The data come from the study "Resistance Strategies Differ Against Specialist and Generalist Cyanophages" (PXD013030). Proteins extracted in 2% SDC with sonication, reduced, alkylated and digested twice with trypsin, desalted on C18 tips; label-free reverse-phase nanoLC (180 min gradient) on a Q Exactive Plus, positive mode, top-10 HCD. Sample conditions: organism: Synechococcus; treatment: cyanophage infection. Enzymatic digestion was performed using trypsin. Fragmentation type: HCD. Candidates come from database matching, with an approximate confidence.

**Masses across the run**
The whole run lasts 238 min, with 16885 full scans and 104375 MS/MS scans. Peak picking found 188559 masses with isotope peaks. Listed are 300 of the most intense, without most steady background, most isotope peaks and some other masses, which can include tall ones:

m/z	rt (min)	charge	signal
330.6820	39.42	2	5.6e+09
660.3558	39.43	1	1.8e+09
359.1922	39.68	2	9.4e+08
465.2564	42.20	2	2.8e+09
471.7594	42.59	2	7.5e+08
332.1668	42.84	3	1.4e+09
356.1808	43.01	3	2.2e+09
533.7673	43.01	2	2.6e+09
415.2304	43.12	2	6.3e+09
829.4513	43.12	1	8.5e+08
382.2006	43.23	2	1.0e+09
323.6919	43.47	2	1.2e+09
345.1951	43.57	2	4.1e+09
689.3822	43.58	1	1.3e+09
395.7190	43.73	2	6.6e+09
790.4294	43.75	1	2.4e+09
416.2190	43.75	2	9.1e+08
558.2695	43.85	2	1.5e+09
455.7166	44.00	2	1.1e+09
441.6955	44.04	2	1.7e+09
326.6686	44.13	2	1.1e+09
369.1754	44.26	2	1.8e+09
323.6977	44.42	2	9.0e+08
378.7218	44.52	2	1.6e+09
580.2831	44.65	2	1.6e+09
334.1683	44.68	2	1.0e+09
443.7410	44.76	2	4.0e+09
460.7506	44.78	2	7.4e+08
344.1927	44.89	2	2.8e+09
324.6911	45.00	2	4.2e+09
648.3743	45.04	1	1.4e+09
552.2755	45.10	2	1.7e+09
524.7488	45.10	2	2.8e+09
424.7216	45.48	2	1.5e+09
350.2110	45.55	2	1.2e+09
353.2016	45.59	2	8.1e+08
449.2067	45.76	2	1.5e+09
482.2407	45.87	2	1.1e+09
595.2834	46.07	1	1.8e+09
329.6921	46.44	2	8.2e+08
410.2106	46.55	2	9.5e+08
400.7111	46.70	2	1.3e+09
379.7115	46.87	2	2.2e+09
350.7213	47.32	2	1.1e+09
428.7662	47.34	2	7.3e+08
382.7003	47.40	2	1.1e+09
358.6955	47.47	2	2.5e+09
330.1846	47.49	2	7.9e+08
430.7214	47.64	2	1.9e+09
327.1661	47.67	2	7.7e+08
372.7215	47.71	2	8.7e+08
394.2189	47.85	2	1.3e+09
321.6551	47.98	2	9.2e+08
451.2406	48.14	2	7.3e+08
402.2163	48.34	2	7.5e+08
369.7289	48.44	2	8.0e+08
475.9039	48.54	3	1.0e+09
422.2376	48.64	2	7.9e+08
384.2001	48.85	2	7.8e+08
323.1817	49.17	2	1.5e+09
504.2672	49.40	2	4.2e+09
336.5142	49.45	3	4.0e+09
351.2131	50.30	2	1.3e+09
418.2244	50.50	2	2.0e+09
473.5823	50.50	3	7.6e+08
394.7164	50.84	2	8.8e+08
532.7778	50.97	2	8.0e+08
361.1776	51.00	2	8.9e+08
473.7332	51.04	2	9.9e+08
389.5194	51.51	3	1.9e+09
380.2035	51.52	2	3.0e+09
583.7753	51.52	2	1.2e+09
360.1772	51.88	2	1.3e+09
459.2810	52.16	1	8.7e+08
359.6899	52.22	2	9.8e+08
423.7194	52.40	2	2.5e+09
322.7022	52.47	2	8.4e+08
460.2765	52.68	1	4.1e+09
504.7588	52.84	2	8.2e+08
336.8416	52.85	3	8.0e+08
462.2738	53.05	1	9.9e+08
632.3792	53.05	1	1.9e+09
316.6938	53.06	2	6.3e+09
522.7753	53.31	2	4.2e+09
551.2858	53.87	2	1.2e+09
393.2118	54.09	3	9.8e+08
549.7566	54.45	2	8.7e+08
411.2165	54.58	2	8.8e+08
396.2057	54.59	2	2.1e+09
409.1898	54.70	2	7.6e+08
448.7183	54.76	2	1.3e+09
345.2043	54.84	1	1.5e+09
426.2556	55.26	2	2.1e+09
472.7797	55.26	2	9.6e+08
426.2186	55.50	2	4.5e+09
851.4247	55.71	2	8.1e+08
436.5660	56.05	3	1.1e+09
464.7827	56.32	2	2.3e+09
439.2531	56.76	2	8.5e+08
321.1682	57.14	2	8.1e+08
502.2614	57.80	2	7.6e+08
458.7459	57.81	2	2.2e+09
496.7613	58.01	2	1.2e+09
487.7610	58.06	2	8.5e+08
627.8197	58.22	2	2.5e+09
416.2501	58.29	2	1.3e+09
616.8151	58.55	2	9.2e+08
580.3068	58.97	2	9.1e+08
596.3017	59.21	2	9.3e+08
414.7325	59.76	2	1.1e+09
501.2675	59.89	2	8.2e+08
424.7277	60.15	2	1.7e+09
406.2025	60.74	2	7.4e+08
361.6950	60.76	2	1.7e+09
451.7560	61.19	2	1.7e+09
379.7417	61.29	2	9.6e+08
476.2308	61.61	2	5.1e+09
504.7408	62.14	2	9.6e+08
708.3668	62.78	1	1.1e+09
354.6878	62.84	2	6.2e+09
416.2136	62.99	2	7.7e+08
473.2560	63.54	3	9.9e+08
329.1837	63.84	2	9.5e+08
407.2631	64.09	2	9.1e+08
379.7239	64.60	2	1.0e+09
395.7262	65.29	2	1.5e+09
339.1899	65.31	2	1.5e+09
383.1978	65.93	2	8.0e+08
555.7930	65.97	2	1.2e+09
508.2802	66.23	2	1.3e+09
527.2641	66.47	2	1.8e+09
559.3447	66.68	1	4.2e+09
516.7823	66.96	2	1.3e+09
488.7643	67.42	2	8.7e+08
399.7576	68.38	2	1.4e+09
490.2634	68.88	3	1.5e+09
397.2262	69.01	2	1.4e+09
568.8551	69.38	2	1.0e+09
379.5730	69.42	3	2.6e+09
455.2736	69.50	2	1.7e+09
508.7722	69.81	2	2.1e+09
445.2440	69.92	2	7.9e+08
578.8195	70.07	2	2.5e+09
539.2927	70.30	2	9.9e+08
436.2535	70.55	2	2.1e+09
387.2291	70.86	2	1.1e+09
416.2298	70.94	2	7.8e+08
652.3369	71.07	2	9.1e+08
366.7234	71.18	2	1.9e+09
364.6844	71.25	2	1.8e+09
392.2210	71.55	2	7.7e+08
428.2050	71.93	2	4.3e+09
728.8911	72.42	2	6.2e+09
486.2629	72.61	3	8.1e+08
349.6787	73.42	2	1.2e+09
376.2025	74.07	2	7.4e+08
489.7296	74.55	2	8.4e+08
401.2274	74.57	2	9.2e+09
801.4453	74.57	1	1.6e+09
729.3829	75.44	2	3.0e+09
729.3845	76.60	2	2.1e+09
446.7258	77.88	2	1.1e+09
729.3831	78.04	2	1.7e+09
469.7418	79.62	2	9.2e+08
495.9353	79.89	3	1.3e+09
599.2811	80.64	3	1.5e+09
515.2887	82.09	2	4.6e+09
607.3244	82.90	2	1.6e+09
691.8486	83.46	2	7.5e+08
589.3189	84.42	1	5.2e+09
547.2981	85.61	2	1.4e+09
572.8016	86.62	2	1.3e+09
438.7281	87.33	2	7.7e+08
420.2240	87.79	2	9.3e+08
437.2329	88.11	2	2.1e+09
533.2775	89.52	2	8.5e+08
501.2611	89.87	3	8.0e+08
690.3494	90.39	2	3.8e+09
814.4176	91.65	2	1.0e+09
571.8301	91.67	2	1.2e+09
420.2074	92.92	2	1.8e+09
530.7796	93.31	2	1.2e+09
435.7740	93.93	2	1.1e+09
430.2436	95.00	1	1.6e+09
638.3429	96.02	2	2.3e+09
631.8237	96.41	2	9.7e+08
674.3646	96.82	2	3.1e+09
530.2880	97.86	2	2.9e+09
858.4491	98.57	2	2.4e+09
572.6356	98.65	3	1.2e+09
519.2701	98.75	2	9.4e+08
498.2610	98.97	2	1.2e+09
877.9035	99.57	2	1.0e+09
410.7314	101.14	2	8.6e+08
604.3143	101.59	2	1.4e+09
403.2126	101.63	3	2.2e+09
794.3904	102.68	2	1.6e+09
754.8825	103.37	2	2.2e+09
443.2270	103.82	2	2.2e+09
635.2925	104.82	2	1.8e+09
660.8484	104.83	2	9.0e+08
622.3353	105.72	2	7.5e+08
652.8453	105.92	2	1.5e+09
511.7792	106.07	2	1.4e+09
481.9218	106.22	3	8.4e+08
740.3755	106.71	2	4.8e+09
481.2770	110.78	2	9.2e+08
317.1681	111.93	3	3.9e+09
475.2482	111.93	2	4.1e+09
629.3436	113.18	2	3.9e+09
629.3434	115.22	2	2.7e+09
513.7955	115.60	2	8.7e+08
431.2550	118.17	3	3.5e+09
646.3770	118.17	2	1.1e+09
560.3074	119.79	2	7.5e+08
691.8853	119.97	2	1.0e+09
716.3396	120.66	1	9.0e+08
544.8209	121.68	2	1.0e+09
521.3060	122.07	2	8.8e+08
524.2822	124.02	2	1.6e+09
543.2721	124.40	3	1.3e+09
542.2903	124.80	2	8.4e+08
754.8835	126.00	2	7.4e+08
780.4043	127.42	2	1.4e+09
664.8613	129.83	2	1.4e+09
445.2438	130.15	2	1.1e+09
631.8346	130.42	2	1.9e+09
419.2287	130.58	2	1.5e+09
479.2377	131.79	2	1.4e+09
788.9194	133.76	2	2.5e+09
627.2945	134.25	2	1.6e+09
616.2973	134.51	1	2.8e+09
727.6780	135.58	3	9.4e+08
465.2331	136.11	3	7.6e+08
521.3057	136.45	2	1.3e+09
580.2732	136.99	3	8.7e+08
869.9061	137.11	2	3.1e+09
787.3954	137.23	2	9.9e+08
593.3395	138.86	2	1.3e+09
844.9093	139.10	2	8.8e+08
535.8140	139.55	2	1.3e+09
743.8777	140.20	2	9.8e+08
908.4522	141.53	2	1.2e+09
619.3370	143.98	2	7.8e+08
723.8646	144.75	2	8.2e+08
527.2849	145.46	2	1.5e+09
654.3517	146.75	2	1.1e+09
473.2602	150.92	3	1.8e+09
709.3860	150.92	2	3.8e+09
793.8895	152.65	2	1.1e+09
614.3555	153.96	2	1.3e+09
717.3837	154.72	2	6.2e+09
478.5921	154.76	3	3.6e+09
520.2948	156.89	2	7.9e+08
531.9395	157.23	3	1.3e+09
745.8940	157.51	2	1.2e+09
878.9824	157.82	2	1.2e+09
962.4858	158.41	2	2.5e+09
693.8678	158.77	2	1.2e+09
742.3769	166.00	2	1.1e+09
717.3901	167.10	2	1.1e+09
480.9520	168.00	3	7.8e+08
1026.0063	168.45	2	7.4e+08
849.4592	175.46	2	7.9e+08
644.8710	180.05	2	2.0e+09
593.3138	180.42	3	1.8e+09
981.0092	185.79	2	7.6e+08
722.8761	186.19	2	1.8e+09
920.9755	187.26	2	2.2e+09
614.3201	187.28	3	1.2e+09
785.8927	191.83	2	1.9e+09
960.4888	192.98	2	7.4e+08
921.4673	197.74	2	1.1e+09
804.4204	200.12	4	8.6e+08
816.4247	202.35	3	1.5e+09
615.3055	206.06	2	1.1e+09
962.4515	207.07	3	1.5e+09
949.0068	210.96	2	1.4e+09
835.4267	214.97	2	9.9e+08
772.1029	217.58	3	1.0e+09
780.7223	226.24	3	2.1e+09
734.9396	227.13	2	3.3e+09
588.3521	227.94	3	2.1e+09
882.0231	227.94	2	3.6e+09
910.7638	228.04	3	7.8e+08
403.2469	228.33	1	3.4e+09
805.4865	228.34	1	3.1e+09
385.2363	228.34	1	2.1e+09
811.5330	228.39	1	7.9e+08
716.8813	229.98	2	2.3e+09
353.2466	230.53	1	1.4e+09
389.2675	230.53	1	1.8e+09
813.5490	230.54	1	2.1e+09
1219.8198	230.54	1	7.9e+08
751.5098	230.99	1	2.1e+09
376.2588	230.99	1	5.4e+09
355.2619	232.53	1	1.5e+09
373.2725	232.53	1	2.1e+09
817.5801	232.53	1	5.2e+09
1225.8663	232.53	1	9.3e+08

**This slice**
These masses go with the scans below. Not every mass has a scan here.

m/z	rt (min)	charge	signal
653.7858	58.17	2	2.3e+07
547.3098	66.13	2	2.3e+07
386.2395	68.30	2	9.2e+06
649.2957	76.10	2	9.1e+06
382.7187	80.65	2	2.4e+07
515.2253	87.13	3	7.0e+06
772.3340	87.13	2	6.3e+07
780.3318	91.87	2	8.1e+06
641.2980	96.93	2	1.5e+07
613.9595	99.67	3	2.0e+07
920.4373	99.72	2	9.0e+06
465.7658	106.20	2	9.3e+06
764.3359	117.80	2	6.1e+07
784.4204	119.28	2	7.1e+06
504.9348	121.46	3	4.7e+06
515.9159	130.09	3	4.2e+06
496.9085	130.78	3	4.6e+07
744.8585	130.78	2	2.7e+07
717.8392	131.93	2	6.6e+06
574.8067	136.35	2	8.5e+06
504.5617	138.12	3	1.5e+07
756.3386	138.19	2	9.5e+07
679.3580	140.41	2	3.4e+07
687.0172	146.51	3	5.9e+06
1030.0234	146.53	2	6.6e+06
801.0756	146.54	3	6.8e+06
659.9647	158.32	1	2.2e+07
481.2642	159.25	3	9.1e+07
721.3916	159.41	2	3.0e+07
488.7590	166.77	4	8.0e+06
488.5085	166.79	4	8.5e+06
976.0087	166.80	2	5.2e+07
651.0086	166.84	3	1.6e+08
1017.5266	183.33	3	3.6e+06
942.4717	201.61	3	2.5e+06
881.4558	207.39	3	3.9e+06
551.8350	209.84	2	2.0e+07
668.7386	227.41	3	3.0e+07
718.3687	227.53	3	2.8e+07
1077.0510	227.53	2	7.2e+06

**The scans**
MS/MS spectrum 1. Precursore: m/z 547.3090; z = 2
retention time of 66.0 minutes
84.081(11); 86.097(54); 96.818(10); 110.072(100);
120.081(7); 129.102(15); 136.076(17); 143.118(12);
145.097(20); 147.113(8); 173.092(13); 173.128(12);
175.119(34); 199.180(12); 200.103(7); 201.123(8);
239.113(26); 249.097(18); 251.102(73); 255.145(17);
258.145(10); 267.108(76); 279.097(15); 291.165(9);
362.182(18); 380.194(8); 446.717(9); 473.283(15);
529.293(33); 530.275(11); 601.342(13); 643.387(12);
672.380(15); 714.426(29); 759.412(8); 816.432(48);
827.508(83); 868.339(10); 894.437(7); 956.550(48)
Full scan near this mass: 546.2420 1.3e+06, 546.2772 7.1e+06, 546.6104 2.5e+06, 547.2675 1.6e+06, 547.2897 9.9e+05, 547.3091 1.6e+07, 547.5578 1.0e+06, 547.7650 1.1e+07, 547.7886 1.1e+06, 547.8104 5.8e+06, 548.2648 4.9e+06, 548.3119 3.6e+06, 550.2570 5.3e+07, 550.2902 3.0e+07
Hits:
- HELAQQLVR	confident, 99%
What each peak is:
86.10	Imm-L/I
110.07	Imm-H
175.12	y1
200.10	internal-AQ
239.11	a2
249.10	b2-H2O
267.11	b2
362.18	b3-H2O
380.19	b3
643.39	y5
714.43	y6
827.51	y7
956.55	y8
Probably co-isolated: DYGSAQALNR/2 at m/z 547.76, with b2 279.10, y4 473.28, y5 601.34, y6 672.38, y7 759.41, y8 816.43

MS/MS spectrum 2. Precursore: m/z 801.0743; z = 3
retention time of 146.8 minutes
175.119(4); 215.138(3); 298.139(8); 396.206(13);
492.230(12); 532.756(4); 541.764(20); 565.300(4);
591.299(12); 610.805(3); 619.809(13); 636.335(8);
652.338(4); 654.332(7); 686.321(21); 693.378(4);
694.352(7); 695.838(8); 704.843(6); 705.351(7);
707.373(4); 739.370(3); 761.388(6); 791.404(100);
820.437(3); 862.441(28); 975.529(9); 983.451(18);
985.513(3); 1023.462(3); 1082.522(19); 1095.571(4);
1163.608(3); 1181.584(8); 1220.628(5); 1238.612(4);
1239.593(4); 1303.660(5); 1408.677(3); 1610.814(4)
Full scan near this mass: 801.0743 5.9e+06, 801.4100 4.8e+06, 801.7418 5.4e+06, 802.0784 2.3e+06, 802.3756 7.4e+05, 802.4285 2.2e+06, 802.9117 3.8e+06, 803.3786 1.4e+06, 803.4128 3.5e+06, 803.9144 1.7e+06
Hits:
- DRNQTAPAEVVGSTLAPPLQEAH	fairly confident, 90%
What each peak is:
215.14	internal-TL
298.14	internal-PAE
396.21	y7^2
492.23	b9^2
532.76	b10-H2O^2
541.76	b10^2
565.30	internal-PPLQE
591.30	b11^2
619.81	b12^2
636.34	internal-PPLQEA
686.32	b6
694.35	y6
704.84	b14-H2O^2
705.35	b14-H2O^2 isotope
761.39	b15-H2O^2
791.40	y7
862.44	y8
975.53	y9
983.45	b9
1082.52	b10
1163.61	y11
1181.58	b11
1220.63	y12
1238.61	b12
1408.68	b14-H2O
1610.81	b16

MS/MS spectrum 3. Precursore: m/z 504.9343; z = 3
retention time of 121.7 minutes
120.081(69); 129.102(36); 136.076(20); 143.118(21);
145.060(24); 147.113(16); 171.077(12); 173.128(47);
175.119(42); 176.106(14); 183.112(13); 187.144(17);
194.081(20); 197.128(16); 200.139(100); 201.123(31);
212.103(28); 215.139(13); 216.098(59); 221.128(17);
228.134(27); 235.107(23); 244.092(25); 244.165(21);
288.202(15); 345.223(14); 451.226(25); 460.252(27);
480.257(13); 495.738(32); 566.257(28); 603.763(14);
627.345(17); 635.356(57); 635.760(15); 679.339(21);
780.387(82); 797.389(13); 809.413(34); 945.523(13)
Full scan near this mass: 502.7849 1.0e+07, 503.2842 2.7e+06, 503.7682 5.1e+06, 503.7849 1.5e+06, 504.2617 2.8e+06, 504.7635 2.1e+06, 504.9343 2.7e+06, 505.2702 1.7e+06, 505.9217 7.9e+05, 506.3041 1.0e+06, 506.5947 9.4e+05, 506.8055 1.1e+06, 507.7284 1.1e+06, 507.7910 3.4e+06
Hits:
- (cam)-DAPNLTELETKPK	doubtful, 20%
- D(cam)APNLTELETKPK	doubtful, 15%
Positional isomers that this scan does not fully resolve.
What each peak is, taking the likeliest candidate:
129.10	y1-H2O
145.06	a1
147.11	y1
216.10	a2
244.09	b2
244.17	y2
635.36	y11^2
945.52	y8

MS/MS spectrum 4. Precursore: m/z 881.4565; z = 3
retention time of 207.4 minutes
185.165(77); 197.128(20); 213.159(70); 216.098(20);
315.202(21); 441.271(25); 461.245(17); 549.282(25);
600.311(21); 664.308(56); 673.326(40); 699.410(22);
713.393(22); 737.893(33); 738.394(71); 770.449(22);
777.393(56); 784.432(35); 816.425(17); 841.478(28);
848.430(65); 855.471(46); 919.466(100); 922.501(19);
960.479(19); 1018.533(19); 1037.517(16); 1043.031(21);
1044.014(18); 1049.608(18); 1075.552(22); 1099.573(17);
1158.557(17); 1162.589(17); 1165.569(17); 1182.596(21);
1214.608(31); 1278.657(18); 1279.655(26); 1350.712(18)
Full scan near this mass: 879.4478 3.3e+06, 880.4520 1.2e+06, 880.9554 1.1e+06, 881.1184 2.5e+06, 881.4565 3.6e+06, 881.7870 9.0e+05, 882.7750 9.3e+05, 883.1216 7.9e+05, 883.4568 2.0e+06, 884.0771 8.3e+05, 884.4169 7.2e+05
Hits:
- IVIDLSSAHIWDQSGVAALDQVM(ox)R isolated at M+2	confident, 99%
What each peak is:
185.17	a2
213.16	b2
216.10	internal-QS
441.27	b4
549.28	y4
600.31	y5-CH4SO
664.31	y5
713.39	y6-CH4SO
777.39	y6
784.43	y7-CH4SO
848.43	y7
855.47	y8-CH4SO
919.47	y8
1018.53	y9
1049.61	b10
1075.55	y10
1162.59	y11
1182.60	y22-CH4SO^2
1214.61	y22^2
1350.71	b12

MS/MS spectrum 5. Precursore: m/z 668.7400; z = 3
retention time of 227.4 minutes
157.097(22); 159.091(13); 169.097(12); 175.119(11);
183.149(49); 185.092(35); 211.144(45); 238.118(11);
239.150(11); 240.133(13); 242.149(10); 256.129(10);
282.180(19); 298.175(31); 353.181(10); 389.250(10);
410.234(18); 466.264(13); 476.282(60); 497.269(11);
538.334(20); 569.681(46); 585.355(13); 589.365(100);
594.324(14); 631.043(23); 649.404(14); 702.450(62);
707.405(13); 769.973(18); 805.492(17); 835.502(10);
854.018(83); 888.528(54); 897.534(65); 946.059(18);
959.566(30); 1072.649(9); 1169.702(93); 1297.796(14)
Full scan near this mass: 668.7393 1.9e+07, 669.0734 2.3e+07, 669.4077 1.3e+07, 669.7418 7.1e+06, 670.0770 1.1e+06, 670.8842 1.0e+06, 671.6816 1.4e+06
Hits:
- LPSPALQKPLAWLISTLR	confident, 99%
What each peak is:
157.10	internal-PS-CO
159.09	Imm-W
169.10	internal-PA
175.12	y1
183.15	a2
185.09	internal-PS
211.14	b2
238.12	internal-SPA-H2O
242.15	internal-LQ
256.13	internal-SPA
282.18	internal-PAL
298.18	b3
353.18	internal-PSPA
389.25	y3
466.26	b5
476.28	y4
538.33	internal-PALQK
569.68	y15^3
585.36	y10^2
589.37	y5
594.32	internal-PSPALQ
631.04	y17^3
649.40	y11^2
702.45	y6
707.41	b7
769.97	y13^2
805.49	y14^2
835.50	b8
854.02	y15^2
888.53	y7
897.53	y16^2
946.06	y17^2
959.57	y8
1072.65	y9
1169.70	y10
1297.80	y11

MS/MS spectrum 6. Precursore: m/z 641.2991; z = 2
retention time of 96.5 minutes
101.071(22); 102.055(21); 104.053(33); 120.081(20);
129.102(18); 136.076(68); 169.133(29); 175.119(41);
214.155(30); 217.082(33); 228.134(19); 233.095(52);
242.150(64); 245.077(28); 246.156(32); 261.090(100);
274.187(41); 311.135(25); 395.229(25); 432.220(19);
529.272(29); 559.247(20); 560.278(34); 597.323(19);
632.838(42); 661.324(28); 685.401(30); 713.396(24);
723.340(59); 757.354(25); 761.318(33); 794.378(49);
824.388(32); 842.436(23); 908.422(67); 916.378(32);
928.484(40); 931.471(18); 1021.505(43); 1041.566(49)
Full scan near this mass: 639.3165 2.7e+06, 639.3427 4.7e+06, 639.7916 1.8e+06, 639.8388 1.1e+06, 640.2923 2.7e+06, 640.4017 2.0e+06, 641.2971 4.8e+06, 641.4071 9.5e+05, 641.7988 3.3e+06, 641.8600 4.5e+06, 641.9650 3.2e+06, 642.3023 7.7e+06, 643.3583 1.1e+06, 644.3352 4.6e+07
Hits:
- MELNAYQDAAR	confident, 99%
What each peak is:
101.07	Imm-Q
102.06	Imm-E
104.05	Imm-M
136.08	Imm-Y
175.12	y1
228.13	internal-LN
233.10	a2
246.16	y2
261.09	b2
432.22	y4
560.28	y5
723.34	y6
794.38	y7
908.42	y8
1021.51	y9

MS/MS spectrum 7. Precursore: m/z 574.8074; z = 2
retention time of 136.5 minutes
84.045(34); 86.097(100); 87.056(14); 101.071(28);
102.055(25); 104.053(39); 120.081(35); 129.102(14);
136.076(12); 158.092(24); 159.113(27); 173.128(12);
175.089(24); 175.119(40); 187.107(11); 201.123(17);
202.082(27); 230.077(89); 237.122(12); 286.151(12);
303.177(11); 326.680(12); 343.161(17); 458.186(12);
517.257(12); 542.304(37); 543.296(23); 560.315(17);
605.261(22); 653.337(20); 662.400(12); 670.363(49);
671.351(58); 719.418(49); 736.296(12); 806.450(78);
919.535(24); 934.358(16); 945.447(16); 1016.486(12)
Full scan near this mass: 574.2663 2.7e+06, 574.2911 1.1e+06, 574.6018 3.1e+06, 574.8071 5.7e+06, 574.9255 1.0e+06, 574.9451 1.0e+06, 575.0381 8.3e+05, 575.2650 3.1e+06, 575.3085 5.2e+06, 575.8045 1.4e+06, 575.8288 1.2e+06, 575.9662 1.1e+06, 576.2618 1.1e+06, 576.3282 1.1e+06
Hits:
- (cam)-GDLSGGGFLIR	leaning, 65%
- GD(cam)LSGGGFLIR	doubtful, 5%
Positional isomers that this scan does not fully resolve.
What each peak is, taking the likeliest candidate:
86.10	Imm-L/I
87.06	a1
120.08	Imm-F
158.09	y1-NH3
173.13	internal-LS-CO
175.12	y1
201.12	internal-LS
202.08	a2
230.08	b2
343.16	b3
662.40	y6
719.42	y7
806.45	y8
919.54	y9

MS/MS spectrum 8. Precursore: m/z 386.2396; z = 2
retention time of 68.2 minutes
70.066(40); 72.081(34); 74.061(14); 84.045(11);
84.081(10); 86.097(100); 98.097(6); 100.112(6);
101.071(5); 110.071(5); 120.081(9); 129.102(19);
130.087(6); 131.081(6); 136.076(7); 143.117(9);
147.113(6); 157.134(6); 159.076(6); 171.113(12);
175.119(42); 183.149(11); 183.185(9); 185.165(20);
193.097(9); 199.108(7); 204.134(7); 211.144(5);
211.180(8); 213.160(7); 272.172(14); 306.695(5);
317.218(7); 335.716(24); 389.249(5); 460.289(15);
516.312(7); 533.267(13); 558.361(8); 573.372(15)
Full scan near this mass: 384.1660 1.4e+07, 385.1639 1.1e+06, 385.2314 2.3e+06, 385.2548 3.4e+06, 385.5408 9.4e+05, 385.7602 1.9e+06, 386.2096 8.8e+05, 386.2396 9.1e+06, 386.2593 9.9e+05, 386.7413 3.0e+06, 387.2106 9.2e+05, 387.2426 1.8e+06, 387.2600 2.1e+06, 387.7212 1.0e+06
Hits:
- TPLATIR	confident, 99%
What each peak is:
70.07	Imm-P
74.06	a1
86.10	Imm-L/I
171.11	a2
175.12	y1
183.15	internal-PL-CO
199.11	b2
211.14	internal-PL
335.72	y6^2
389.25	y3
460.29	y4
573.37	y5

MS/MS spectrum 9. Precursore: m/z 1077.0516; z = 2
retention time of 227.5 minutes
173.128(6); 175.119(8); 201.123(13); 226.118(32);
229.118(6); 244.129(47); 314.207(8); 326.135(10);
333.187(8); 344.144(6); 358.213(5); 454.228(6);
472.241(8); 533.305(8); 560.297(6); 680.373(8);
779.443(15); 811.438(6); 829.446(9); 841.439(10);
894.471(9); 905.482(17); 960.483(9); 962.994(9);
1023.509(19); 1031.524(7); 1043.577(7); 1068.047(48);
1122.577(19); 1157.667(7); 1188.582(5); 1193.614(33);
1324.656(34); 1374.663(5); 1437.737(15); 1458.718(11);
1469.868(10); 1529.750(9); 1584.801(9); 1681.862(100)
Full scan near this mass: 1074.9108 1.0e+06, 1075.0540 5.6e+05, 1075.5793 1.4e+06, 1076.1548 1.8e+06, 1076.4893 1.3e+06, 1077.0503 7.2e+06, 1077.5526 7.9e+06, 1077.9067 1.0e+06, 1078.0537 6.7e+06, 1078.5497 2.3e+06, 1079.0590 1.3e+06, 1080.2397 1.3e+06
Hits:
- EVDKPFLMAVEDVFSITGR	confident, 99%
What each peak is:
175.12	y1
201.12	a2
229.12	b2
244.13	internal-DK
326.14	b3-H2O
333.19	y3
344.14	b3
358.21	internal-PFL
454.23	b4-H2O
472.24	b4
533.31	y5
680.37	y6
779.44	y7
811.44	b7-H2O
829.45	b7
841.44	y15^2
894.47	y8
905.48	y16^2
960.48	b8
962.99	y17^2
1023.51	y9
1031.52	b9
1068.05	precursor-H2O^2
1122.58	y10
1193.61	y11
1324.66	y12
1374.66	b12
1437.74	y13
1584.80	y14
1681.86	y15

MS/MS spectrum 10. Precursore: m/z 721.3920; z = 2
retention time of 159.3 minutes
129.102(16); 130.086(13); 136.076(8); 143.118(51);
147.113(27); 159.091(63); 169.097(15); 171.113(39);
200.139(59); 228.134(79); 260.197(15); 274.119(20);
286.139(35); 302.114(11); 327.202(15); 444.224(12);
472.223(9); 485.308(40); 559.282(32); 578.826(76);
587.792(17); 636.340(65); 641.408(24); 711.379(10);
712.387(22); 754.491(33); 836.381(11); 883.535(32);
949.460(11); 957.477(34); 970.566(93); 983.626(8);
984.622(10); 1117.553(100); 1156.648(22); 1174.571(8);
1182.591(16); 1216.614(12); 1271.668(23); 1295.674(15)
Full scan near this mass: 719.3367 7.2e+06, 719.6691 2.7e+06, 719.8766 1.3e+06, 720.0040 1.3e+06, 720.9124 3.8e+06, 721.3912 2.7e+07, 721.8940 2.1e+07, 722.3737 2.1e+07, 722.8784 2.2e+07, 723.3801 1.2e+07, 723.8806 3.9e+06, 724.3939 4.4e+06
Hits:
- GLDWSELRPQLK	confident, 99%
What each peak is:
129.10	y1-H2O
130.09	y1-NH3
143.12	a2
147.11	y1
159.09	Imm-W
171.11	b2
260.20	y2
274.12	internal-WS
286.14	b3
302.11	internal-DW
444.22	a4
472.22	b4
485.31	y4
578.83	y9^2
636.34	y10^2
641.41	y5
712.39	precursor-H2O^2
754.49	y6
883.54	y7
957.48	b8
970.57	y8
1156.65	y9
1182.59	b10
1271.67	y10
1295.67	b11

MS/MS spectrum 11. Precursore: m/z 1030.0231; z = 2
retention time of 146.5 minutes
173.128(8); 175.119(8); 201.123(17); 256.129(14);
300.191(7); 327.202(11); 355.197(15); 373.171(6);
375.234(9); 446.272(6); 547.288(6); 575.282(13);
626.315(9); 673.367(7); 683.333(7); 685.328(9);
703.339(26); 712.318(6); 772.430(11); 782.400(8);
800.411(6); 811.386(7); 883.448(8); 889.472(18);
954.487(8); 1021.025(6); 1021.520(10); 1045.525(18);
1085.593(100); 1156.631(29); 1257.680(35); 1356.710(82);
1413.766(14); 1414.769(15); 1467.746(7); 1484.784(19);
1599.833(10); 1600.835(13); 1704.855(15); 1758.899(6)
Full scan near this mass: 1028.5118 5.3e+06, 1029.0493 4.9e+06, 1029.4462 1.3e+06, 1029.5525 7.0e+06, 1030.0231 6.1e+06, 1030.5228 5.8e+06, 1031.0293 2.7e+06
Hits:
- PSAVGYQPTLGTDVGALQER	fairly confident, 90%
What each peak is:
175.12	y1
256.13	b3
327.20	a4
355.20	b4
373.17	internal-GTDV
547.29	a6
575.28	b6
673.37	y6
685.33	b7-H2O
703.34	b7
772.43	y7
1021.03	precursor-H2O^2
1021.52	precursor-NH3^2
1045.53	y10
1356.71	y13
1467.75	y14-NH3
1704.86	y16

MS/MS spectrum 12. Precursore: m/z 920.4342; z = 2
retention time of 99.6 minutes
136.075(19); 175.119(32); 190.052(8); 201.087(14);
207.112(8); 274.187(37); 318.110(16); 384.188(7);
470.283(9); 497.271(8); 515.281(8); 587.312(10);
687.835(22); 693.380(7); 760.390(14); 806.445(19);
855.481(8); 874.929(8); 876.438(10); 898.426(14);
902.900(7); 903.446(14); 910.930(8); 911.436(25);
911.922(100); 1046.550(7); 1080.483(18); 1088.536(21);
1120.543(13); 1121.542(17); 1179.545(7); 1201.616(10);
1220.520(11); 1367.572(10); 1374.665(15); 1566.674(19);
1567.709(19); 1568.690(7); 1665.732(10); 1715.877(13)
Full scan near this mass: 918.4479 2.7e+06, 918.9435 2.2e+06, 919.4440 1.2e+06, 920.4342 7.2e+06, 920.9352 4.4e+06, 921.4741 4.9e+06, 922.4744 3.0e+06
Hits:
- REC(cam)YATLGEVGNSEVR	fairly confident, 90%
What each peak is:
136.08	Imm-Y
175.12	y1
274.19	y2
760.39	y7
911.44	precursor-H2O^2
911.92	precursor-NH3^2
1080.48	b9
1179.55	b10
1566.67	b14
1665.73	b15

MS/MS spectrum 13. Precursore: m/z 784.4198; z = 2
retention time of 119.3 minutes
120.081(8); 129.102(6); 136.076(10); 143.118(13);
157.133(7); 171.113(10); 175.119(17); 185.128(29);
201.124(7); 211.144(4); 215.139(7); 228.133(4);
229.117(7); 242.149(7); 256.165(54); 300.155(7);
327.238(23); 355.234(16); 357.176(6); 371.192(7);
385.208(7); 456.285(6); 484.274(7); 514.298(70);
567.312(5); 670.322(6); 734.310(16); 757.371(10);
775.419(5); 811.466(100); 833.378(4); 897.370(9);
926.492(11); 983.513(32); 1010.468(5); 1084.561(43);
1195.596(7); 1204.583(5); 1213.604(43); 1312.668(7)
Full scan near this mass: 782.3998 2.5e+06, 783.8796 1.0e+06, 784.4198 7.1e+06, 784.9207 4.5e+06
Hits:
- LAAVETGDPTVPLER	confident, 99%
What each peak is:
143.12	internal-AV-CO
157.13	a2
171.11	internal-AV
175.12	y1
185.13	b2
201.12	internal-TV
211.14	internal-PL
229.12	internal-VE
242.15	internal-AAV
256.17	b3
300.16	internal-AVE
327.24	a4
355.23	b4
371.19	internal-AAVE
484.27	b5
514.30	y4
567.31	b6-H2O
757.37	b8
775.42	precursor-H2O^2
811.47	y7
926.49	y8
983.51	y9
1084.56	y10
1195.60	y11-H2O
1213.60	y11
1312.67	y12

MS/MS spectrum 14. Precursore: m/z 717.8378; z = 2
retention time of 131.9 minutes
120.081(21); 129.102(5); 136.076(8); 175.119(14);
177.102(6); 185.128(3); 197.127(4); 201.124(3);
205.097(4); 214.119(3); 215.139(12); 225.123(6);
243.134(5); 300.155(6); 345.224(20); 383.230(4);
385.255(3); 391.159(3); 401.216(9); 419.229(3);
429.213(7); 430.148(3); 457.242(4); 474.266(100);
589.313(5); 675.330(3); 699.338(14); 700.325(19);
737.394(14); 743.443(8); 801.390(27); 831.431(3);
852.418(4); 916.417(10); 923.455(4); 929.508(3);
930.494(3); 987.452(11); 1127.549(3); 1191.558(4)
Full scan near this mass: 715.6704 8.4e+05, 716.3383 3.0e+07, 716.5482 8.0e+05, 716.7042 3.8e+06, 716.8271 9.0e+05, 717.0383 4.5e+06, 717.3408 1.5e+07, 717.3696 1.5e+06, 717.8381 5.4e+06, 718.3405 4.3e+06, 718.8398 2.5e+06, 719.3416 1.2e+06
Hits:
- ELGFADPDGM(ox)PLR isolated at M+1	confident, 99%
What each peak is:
120.08	Imm-F
175.12	y1
215.14	a2
225.12	b2-H2O
243.13	b2
300.16	b3
385.26	y3
391.16	internal-GFAD
429.21	b4-H2O
589.31	y5
737.39	y7-CH4SO
801.39	y7
852.42	y8-CH4SO
916.42	y8
923.46	y9-CH4SO
987.45	y9
1127.55	y11-CH4SO

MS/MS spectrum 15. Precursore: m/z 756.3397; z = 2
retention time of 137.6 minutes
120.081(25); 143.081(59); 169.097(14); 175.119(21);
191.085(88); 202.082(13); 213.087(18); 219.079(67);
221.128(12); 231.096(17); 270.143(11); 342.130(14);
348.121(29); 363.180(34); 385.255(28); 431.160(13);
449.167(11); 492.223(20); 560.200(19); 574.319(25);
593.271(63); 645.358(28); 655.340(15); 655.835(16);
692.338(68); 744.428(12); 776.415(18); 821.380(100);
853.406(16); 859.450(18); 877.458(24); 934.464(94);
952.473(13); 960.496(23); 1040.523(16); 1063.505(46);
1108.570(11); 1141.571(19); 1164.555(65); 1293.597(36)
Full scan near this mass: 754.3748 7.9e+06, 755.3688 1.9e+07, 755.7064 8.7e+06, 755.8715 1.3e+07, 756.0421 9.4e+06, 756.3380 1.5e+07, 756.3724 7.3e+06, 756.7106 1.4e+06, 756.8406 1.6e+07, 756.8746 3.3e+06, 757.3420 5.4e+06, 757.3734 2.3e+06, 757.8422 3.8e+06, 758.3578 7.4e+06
Hits:
- SMETELEVTEGMR	confident, 99%
What each peak is:
175.12	y1
191.09	a2
213.09	internal-ET-H2O
219.08	b2
231.10	internal-ET
348.12	b3
363.18	y3
431.16	b4-H2O
449.17	b4
492.22	y4
560.20	b5-H2O
593.27	y5
692.34	y6
821.38	y7
934.46	y8
1063.51	y9
1164.56	y10
1293.60	y11

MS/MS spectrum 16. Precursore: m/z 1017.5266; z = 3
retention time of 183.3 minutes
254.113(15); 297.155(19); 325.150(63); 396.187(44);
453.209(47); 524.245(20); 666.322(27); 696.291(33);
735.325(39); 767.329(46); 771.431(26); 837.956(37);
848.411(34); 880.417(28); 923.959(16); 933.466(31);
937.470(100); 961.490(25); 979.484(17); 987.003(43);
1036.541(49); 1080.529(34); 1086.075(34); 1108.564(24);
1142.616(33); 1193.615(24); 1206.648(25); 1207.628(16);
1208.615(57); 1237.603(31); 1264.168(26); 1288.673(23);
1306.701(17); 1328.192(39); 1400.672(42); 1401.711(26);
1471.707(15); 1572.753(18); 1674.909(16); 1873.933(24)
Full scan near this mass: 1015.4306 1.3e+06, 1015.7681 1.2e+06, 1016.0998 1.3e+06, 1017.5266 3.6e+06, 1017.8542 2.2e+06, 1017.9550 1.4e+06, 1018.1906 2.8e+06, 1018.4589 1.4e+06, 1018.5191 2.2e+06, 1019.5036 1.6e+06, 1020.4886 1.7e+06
Hits:
- (pyro)-QAAAAGADGALVVVPYYNKPPQDGLAAHFR	fairly confident, 90%
What each peak is:
254.11	b3
297.16	a4
325.15	b4
396.19	b5
453.21	b6
524.25	b7
666.32	internal-PYYNK
696.29	b9
767.33	b10
771.43	y7
880.42	b11
937.47	y16^2
979.48	b12
987.00	y17^2
1036.54	y18^2
1086.08	y19^2
1142.62	y20^2
1206.65	y22^2
1208.62	y11
1264.17	y23^2
1328.19	y25^2
1873.93	y16

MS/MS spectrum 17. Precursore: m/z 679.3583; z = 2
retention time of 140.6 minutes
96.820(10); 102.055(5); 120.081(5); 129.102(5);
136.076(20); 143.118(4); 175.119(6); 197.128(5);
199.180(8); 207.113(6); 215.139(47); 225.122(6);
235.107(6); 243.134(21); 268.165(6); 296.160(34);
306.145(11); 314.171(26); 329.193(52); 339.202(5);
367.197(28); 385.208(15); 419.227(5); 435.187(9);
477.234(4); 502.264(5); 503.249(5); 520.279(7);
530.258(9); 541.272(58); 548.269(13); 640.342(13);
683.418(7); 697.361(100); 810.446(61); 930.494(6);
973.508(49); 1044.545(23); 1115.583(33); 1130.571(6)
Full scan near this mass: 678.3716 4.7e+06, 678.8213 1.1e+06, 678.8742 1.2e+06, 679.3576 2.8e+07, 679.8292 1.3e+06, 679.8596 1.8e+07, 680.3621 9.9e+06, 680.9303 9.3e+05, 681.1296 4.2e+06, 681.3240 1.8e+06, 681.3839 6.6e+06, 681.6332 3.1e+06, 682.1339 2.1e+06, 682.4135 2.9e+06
Hits:
- EIAAYLGVPDGPR	confident, 99%
What each peak is:
102.06	a1
136.08	Imm-Y
175.12	y1
197.13	internal-VP
207.11	internal-AY-CO
215.14	a2
225.12	b2-H2O
235.11	internal-AY
243.13	b2
296.16	b3-H2O
306.15	internal-AAY
314.17	b3
329.19	y3
367.20	b4-H2O
385.21	b4
419.23	internal-IAAY
520.28	a5
530.26	b5-H2O
541.27	y5
548.27	b5
640.34	y6
697.36	y7
810.45	y8
973.51	y9
1044.55	y10
1115.58	y11

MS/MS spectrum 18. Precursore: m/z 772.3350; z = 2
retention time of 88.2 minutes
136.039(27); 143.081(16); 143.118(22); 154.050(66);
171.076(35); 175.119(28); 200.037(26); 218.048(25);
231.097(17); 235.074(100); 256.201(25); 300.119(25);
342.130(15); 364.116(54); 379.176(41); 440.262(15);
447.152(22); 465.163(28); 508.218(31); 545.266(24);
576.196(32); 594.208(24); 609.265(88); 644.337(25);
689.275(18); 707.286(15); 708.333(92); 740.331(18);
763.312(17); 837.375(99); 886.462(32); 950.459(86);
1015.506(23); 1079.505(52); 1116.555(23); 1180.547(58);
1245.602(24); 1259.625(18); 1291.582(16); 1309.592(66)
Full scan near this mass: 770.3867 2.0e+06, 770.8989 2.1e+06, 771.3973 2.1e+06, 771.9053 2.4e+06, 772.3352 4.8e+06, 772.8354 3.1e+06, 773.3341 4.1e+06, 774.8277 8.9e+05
Hits:
- SM(ox)ETELEVTEGM(ox)R	confident, 99%
What each peak is:
171.08	b2-CH4SO
175.12	y1
231.10	internal-ET
235.07	b2
300.12	b3-CH4SO
364.12	b3
379.18	y3
447.15	b4-H2O
465.16	b4
508.22	y4
545.27	y5-CH4SO
576.20	b5-H2O
594.21	b5
609.27	y5
644.34	y6-CH4SO
689.28	b6-H2O
707.29	b6
708.33	y6
740.33	precursor-CH4SO^2
837.38	y7
886.46	y8-CH4SO
950.46	y8
1015.51	y9-CH4SO
1079.51	y9
1116.56	y10-CH4SO
1180.55	y10
1291.58	y11-H2O
1309.59	y11

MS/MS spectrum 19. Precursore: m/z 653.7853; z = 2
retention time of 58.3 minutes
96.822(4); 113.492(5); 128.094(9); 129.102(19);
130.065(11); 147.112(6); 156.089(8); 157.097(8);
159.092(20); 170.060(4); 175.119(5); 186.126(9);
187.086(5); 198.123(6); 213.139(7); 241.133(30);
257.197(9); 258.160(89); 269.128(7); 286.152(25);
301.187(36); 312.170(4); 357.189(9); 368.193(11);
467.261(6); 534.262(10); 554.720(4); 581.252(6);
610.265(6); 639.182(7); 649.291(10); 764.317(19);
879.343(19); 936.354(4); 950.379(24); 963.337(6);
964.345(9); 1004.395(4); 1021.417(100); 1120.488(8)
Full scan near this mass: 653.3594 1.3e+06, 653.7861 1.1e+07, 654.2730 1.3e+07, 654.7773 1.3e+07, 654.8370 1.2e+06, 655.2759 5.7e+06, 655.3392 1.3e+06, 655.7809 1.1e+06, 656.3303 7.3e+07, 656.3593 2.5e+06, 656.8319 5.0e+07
Hits:
- WVAADDDSSNAR	confident, 99%
What each peak is:
159.09	Imm-W
175.12	y1
258.16	a2
286.15	b2
357.19	b3
534.26	y5
649.29	y6
764.32	y7
879.34	y8
950.38	y9
1004.40	y10-NH3
1021.42	y10
1120.49	y11

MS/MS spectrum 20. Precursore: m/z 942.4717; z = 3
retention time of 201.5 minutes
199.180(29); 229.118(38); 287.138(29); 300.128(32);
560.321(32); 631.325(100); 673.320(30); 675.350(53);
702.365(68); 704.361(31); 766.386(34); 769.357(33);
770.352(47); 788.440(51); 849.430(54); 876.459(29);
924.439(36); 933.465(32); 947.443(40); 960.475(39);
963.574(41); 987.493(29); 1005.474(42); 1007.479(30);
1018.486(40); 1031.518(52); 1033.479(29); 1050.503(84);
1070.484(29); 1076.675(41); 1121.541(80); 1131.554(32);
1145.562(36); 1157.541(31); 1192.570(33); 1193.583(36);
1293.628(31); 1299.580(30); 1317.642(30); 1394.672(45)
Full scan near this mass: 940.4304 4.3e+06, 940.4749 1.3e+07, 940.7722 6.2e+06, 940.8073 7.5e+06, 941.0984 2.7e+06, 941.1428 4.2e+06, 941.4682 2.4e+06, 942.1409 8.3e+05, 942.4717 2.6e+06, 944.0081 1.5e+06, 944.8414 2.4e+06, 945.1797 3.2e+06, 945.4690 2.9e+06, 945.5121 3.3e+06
Hits:
- LYKNDGVNNADLITTAASNFAPDMIR isolated at M+1	fairly confident, 90%
What each peak is:
229.12	internal-DL
300.13	internal-NNA
631.33	y5
673.32	b6-H2O
702.37	y6
766.39	b14^2
849.43	y7
1018.49	b9
1033.48	y9-NH3
1050.50	y9
1121.54	y10
1192.57	y11
1193.58	y11 isotope
1293.63	y12
1317.64	b12
1394.67	y13

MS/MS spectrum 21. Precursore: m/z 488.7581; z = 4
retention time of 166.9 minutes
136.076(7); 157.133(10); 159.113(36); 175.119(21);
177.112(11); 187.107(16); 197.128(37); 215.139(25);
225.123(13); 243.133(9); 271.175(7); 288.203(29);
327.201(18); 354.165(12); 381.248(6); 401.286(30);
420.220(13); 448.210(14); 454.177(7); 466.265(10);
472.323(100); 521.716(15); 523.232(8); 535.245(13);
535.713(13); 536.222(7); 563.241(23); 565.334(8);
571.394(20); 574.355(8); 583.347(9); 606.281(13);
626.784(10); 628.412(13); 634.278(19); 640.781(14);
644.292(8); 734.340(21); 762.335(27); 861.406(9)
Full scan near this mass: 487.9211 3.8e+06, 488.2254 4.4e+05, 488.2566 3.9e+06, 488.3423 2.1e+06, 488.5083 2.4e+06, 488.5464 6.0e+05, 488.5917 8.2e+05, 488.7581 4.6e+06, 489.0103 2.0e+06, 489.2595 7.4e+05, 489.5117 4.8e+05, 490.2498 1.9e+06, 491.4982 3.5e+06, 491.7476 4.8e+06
Hits:
- EIELEDHIENTGVALIR isolated at M+1	fairly confident, 85%
What each peak is:
175.12	y1
215.14	a2
225.12	b2-H2O
243.13	b2
271.18	y2-NH3
288.20	y2
354.17	b3-H2O
401.29	y3
472.32	y4
571.39	y5
628.41	y6

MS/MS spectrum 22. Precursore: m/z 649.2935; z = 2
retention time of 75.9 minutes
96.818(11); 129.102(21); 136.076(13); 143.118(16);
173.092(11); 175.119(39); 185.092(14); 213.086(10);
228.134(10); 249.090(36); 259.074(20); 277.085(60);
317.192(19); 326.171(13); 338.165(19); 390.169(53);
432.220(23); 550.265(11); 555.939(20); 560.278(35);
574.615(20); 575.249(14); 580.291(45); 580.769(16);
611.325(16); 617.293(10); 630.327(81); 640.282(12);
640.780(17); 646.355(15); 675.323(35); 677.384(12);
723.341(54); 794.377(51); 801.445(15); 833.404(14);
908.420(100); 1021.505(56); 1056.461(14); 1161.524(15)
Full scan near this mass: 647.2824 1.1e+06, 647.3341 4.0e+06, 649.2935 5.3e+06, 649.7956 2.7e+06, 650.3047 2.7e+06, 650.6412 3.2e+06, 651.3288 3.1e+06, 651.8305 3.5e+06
Against scan 6, the neutral mass is about 15.99 Da heavier. The peaks in common include scan 6's y1, y4, y5, y6, y7, y8 and y9. Moved by the same mass: scan 6's b2 to 277.09.
Hits:
- M(ox)ELNAYQDAAR	confident, 99%
What each peak is:
136.08	Imm-Y
175.12	y1
213.09	b2-CH4SO
228.13	internal-LN
249.09	a2
259.07	b2-H2O
277.09	b2
317.19	y3
326.17	b3-CH4SO
390.17	b3
432.22	y4
560.28	y5
575.25	b5
617.29	precursor-CH4SO^2
640.78	precursor-NH3^2
723.34	y6
794.38	y7
908.42	y8
1021.51	y9

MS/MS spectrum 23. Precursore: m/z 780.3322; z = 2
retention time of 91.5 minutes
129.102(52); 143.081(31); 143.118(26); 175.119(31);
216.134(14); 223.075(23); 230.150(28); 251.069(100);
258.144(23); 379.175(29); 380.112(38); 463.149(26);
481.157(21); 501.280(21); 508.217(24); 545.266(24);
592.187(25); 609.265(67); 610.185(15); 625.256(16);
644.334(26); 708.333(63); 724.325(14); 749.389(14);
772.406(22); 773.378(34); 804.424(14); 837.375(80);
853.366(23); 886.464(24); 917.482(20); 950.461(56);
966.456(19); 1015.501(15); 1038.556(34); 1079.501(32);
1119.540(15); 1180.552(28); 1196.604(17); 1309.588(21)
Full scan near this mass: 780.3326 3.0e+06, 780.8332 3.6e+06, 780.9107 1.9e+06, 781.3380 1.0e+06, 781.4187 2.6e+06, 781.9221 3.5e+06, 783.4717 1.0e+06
Compared with scan 18, the neutral mass is about 15.99 Da heavier. Shared peaks include scan 18's y4, y5, y6, y7, y8, y9, y10 and y11. Shifted by that mass: scan 18's b2 to 251.07, b3 to 380.11, b4 to 481.16.
Hits:
- SM(diox)ETELEVTEGM(ox)R	fairly confident, 85%
What each peak is:
175.12	y1
223.08	a2
251.07	b2
379.18	y3
380.11	b3
463.15	b4-H2O
481.16	b4
508.22	y4
545.27	y5-CH4SO
592.19	b5-H2O
609.27	y5
644.33	y6-CH4SO
708.33	y6
773.38	y7-CH4SO
837.38	y7
886.46	y8-CH4SO
950.46	y8
1015.50	y9-CH4SO
1079.50	y9
1180.55	y10
1309.59	y11

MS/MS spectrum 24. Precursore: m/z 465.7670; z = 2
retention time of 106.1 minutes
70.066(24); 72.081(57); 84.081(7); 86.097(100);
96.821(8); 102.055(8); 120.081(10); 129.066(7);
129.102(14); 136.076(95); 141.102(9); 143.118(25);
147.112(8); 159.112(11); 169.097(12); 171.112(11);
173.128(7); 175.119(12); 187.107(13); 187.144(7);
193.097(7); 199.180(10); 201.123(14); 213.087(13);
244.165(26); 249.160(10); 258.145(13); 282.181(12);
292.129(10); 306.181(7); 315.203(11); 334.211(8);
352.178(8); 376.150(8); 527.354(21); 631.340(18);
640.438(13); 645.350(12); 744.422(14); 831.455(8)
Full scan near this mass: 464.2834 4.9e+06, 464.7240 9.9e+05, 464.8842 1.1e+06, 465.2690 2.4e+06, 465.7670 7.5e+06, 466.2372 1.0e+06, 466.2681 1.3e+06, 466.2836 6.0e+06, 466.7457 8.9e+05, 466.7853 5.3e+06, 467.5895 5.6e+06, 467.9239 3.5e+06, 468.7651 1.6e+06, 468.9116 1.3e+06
Hits:
- VSLGELAGGK	fairly confident, 90%
What each peak is:
72.08	Imm-V
84.08	Imm-K-NH3
86.10	Imm-L/I
102.06	Imm-E
129.10	y1-H2O
147.11	y1
159.11	a2
169.10	b2-H2O
187.11	b2
258.15	internal-SLG
282.18	b3-H2O
631.34	y7
744.42	y8
831.46	y9

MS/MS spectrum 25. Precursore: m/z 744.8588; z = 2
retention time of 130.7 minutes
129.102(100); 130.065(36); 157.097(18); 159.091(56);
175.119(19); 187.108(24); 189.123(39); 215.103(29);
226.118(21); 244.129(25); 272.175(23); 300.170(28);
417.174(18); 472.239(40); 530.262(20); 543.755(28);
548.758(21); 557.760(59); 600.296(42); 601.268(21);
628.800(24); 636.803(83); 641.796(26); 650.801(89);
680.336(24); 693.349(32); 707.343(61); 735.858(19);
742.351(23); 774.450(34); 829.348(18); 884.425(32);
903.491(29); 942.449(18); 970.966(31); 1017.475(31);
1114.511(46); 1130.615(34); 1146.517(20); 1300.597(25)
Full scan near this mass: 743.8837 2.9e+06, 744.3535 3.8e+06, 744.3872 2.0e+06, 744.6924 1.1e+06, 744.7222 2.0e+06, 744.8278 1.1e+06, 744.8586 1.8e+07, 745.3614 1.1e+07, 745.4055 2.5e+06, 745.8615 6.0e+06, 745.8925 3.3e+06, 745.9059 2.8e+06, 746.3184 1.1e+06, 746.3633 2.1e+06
Hits:
- VDKEGAFHTEWLG	confident, 99%
What each peak is:
159.09	Imm-W
187.11	a2
189.12	y2
215.10	b2
244.13	internal-DK
272.18	internal-WL-CO
300.17	internal-WL
417.17	internal-TEW
472.24	b4
530.26	internal-TEWL
548.76	b10-H2O^2
557.76	b10^2
600.30	b6
628.80	y11-H2O^2
641.80	b11-H2O^2
650.80	b11^2
707.34	b12^2
735.86	precursor-H2O^2
742.35	y6
884.43	b8
942.45	y8-H2O
1017.48	y9
1114.51	b10
1146.52	y10
1300.60	b11

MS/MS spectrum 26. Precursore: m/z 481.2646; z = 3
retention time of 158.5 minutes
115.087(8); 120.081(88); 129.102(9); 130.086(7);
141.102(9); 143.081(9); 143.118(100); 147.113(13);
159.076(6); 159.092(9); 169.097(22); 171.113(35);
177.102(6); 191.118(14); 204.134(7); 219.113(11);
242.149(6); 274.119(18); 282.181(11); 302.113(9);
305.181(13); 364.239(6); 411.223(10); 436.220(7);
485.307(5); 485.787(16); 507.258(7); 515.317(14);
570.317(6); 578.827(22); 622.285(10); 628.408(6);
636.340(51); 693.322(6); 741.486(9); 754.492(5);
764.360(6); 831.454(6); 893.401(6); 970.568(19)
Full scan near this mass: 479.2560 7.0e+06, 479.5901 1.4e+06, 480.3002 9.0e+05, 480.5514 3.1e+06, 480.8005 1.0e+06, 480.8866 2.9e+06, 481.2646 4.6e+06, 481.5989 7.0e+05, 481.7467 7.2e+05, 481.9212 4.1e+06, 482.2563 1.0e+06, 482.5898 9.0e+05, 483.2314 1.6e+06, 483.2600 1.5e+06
Same neutral mass as scan 10, in a different charge state. The peaks in common include scan 10's b2, y1, y4, y6, y8, y9^2 and y10^2.
Hits:
- GLDWSELRPQLK	confident, 99%
What each peak is:
129.10	y1-H2O
130.09	y1-NH3
143.12	a2
147.11	y1
159.09	Imm-W
171.11	b2
242.15	internal-QL
274.12	internal-WS
302.11	internal-DW
485.31	y4
485.79	y8^2
570.32	y9-NH3^2
578.83	y9^2
636.34	y10^2
754.49	y6
970.57	y8

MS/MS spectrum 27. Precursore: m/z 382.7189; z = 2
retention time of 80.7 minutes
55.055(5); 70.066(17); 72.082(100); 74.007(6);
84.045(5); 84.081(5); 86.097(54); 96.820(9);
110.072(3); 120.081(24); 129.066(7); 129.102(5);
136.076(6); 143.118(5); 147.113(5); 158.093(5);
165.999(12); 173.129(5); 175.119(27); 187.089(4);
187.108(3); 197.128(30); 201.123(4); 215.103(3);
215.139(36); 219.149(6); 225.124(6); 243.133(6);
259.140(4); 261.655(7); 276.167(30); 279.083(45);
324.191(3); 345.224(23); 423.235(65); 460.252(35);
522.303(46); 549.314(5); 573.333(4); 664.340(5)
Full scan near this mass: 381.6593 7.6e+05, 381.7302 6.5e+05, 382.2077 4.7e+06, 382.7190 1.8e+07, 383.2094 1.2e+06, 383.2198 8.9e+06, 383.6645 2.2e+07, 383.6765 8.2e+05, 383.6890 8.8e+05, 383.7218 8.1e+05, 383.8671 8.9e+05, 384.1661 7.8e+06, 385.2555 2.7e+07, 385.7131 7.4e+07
Hits: unidentified

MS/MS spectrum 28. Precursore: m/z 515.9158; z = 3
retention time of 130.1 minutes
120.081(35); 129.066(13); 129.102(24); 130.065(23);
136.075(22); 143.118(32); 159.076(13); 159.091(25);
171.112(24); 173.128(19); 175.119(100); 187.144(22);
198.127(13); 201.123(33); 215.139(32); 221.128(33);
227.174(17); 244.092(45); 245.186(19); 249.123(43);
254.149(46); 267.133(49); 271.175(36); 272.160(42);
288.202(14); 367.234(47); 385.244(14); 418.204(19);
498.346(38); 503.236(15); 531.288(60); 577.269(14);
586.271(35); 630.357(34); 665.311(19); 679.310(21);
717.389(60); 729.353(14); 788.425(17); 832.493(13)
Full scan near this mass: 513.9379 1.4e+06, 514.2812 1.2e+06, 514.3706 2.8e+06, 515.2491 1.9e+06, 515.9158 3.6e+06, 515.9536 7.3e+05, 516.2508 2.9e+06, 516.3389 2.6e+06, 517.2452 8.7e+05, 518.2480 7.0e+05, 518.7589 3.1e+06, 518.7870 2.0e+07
Hits:
- VDKEGAFH(cam)TEWLG	doubtful, 20%
- VDKEGAFHTE(cam)WLG	doubtful, 5%
- VDK(cam)EGAFHTEWLG	doubtful, 5%
Positional isomers that this scan does not fully resolve.
What each peak is, taking the likeliest candidate:
120.08	Imm-F
159.09	Imm-W
171.11	y2-H2O
577.27	b10-H2O^2
586.27	b10^2
679.31	b11^2
729.35	b7-H2O

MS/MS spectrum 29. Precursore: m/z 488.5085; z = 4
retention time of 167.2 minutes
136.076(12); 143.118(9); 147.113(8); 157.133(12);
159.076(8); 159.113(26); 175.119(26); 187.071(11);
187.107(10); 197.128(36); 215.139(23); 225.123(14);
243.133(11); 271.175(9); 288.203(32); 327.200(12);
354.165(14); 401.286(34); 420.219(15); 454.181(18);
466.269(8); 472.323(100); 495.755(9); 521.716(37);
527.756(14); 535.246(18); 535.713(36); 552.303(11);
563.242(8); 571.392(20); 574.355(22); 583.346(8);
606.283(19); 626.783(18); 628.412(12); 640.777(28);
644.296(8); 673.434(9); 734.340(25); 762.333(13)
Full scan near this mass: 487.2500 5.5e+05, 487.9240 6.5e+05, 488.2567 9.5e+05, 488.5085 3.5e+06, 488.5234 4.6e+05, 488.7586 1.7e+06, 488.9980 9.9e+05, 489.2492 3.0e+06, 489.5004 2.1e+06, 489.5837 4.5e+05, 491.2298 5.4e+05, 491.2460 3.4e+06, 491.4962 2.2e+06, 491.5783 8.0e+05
Hits:
- EIELEDHIENTGVALIR	fairly confident, 90%
What each peak is:
175.12	y1
215.14	a2
225.12	b2-H2O
243.13	b2
271.18	y2-NH3
288.20	y2
354.17	b3-H2O
401.29	y3
472.32	y4
571.39	y5
628.41	y6

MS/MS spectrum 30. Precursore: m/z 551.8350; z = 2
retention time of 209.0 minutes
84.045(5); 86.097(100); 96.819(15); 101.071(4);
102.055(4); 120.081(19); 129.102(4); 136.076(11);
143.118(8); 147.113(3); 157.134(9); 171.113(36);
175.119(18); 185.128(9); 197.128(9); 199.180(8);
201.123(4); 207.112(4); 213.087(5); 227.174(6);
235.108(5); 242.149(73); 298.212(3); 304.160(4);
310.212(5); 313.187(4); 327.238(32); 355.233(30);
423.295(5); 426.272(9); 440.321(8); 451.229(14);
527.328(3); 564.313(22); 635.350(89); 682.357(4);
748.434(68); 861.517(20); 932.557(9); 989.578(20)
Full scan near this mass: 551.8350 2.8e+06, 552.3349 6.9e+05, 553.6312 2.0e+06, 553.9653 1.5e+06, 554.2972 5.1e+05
Hits:
- LGALIALFER	confident, 99%
What each peak is:
84.05	Imm-E-H2O
86.10	Imm-L/I
102.06	Imm-E
120.08	Imm-F
143.12	a2
157.13	internal-AL-CO
171.11	b2
175.12	y1
185.13	internal-AL
199.18	internal-LI-CO
227.17	internal-LI
242.15	b3
298.21	internal-ALI
304.16	y2
327.24	a4
355.23	b4
451.23	y3
564.31	y4
635.35	y5
748.43	y6
861.52	y7
932.56	y8
989.58	y9

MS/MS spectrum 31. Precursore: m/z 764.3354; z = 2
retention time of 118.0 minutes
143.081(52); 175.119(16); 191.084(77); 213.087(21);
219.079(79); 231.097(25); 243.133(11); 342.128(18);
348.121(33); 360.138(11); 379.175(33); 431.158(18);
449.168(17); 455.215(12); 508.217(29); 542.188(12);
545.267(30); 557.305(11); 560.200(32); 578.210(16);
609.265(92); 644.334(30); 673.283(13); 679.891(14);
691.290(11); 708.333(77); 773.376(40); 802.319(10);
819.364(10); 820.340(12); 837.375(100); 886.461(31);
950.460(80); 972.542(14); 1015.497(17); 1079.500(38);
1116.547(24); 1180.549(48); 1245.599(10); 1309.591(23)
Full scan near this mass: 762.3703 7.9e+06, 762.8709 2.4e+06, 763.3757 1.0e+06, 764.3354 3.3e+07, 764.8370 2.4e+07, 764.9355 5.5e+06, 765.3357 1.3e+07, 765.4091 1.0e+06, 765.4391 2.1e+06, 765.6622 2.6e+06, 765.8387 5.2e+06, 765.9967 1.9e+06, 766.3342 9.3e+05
Compared with scan 18, this peptide measures about 16.00 Da lighter. The peaks in common include that scan's y4, y5, y6, y7, y8, y9, y10 and y11. Moved by the same mass: scan 18's b2 to 219.08, b3 to 348.12, b4 to 449.17, b5 to 578.21, b6 to 691.29.
Hits:
- SMETELEVTEGM(ox)R	confident, 99%
What each peak is:
175.12	y1
191.08	a2
213.09	internal-ET-H2O
219.08	b2
231.10	internal-ET
243.13	internal-EL
342.13	internal-ETE-H2O
348.12	b3
360.14	internal-ETE
379.18	y3
431.16	b4-H2O
449.17	b4
508.22	y4
545.27	y5-CH4SO
560.20	b5-H2O
578.21	b5
609.27	y5
644.33	y6-CH4SO
673.28	b6-H2O
691.29	b6
708.33	y6
773.38	y7-CH4SO
819.36	y7-H2O
820.34	b7
837.38	y7
886.46	y8-CH4SO
950.46	y8
1015.50	y9-CH4SO
1079.50	y9
1116.55	y10-CH4SO
1180.55	y10
1245.60	y11-CH4SO
1309.59	y11

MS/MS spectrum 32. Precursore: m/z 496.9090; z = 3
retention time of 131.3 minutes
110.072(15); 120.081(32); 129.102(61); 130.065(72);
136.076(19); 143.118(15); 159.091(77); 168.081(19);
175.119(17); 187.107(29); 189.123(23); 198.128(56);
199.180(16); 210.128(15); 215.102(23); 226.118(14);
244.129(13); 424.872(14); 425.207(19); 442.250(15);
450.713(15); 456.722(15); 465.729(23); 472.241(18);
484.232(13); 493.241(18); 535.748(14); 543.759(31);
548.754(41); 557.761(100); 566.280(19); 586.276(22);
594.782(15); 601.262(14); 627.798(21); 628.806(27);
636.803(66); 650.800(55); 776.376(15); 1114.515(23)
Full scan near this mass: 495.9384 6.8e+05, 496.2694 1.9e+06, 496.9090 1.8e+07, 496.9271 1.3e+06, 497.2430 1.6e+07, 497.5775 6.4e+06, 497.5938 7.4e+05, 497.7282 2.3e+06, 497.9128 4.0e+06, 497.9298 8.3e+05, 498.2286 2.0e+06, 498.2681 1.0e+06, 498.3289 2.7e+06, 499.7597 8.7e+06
Same neutral mass as scan 25, in a different charge state. Shared peaks include scan 25's b2, b4, b10, b10^2, b11^2 and y2.
Hits:
- VDKEGAFHTEWLG	fairly confident, 90%
What each peak is:
110.07	Imm-H
120.08	Imm-F
159.09	Imm-W
187.11	a2
189.12	y2
215.10	b2
244.13	internal-DK
472.24	b4
484.23	b9-H2O^2
493.24	b9^2
548.75	b10-H2O^2
557.76	b10^2
628.81	y11-H2O^2
650.80	b11^2
1114.52	b10

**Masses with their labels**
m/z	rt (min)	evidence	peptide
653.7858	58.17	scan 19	WVAADDDSSNAR
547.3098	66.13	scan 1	HELAQQLVR
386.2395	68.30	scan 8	TPLATIR
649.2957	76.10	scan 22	M(ox)ELNAYQDAAR
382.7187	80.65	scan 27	unlabelled
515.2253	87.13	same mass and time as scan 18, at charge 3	SM(ox)ETELEVTEGM(ox)R
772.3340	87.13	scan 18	SM(ox)ETELEVTEGM(ox)R
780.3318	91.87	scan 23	SM(diox)ETELEVTEGM(ox)R
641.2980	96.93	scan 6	MELNAYQDAAR
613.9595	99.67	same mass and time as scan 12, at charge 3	REC(cam)YATLGEVGNSEVR
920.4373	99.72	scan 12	REC(cam)YATLGEVGNSEVR
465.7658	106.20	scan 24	VSLGELAGGK
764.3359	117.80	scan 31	SMETELEVTEGM(ox)R
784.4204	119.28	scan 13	LAAVETGDPTVPLER
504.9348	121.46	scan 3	(cam)-DAPNLTELETKPK (only a guess)
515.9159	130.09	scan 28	VDKEGAFH(cam)TEWLG (only a guess)
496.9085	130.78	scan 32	VDKEGAFHTEWLG
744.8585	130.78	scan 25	VDKEGAFHTEWLG
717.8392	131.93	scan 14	ELGFADPDGM(ox)PLR isolated at M+1
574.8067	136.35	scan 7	(cam)-GDLSGGGFLIR (uncertain)
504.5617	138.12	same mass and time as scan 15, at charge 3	SMETELEVTEGMR
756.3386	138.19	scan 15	SMETELEVTEGMR
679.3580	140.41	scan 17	EIAAYLGVPDGPR
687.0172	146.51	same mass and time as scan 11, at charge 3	PSAVGYQPTLGTDVGALQER
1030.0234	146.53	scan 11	PSAVGYQPTLGTDVGALQER
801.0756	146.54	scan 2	DRNQTAPAEVVGSTLAPPLQEAH
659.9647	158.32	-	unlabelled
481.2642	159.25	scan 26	GLDWSELRPQLK
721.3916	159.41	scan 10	GLDWSELRPQLK
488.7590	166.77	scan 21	EIELEDHIENTGVALIR isolated at M+1
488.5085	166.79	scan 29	EIELEDHIENTGVALIR
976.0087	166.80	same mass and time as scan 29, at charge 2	EIELEDHIENTGVALIR
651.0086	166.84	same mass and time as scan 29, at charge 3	EIELEDHIENTGVALIR
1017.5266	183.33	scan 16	(pyro)-QAAAAGADGALVVVPYYNKPPQDGLAAHFR
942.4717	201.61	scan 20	LYKNDGVNNADLITTAASNFAPDMIR isolated at M+1
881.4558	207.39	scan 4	IVIDLSSAHIWDQSGVAALDQVM(ox)R isolated at M+2
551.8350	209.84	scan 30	LGALIALFER
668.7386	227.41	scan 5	LPSPALQKPLAWLISTLR
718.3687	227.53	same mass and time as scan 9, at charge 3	EVDKPFLMAVEDVFSITGR
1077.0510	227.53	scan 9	EVDKPFLMAVEDVFSITGR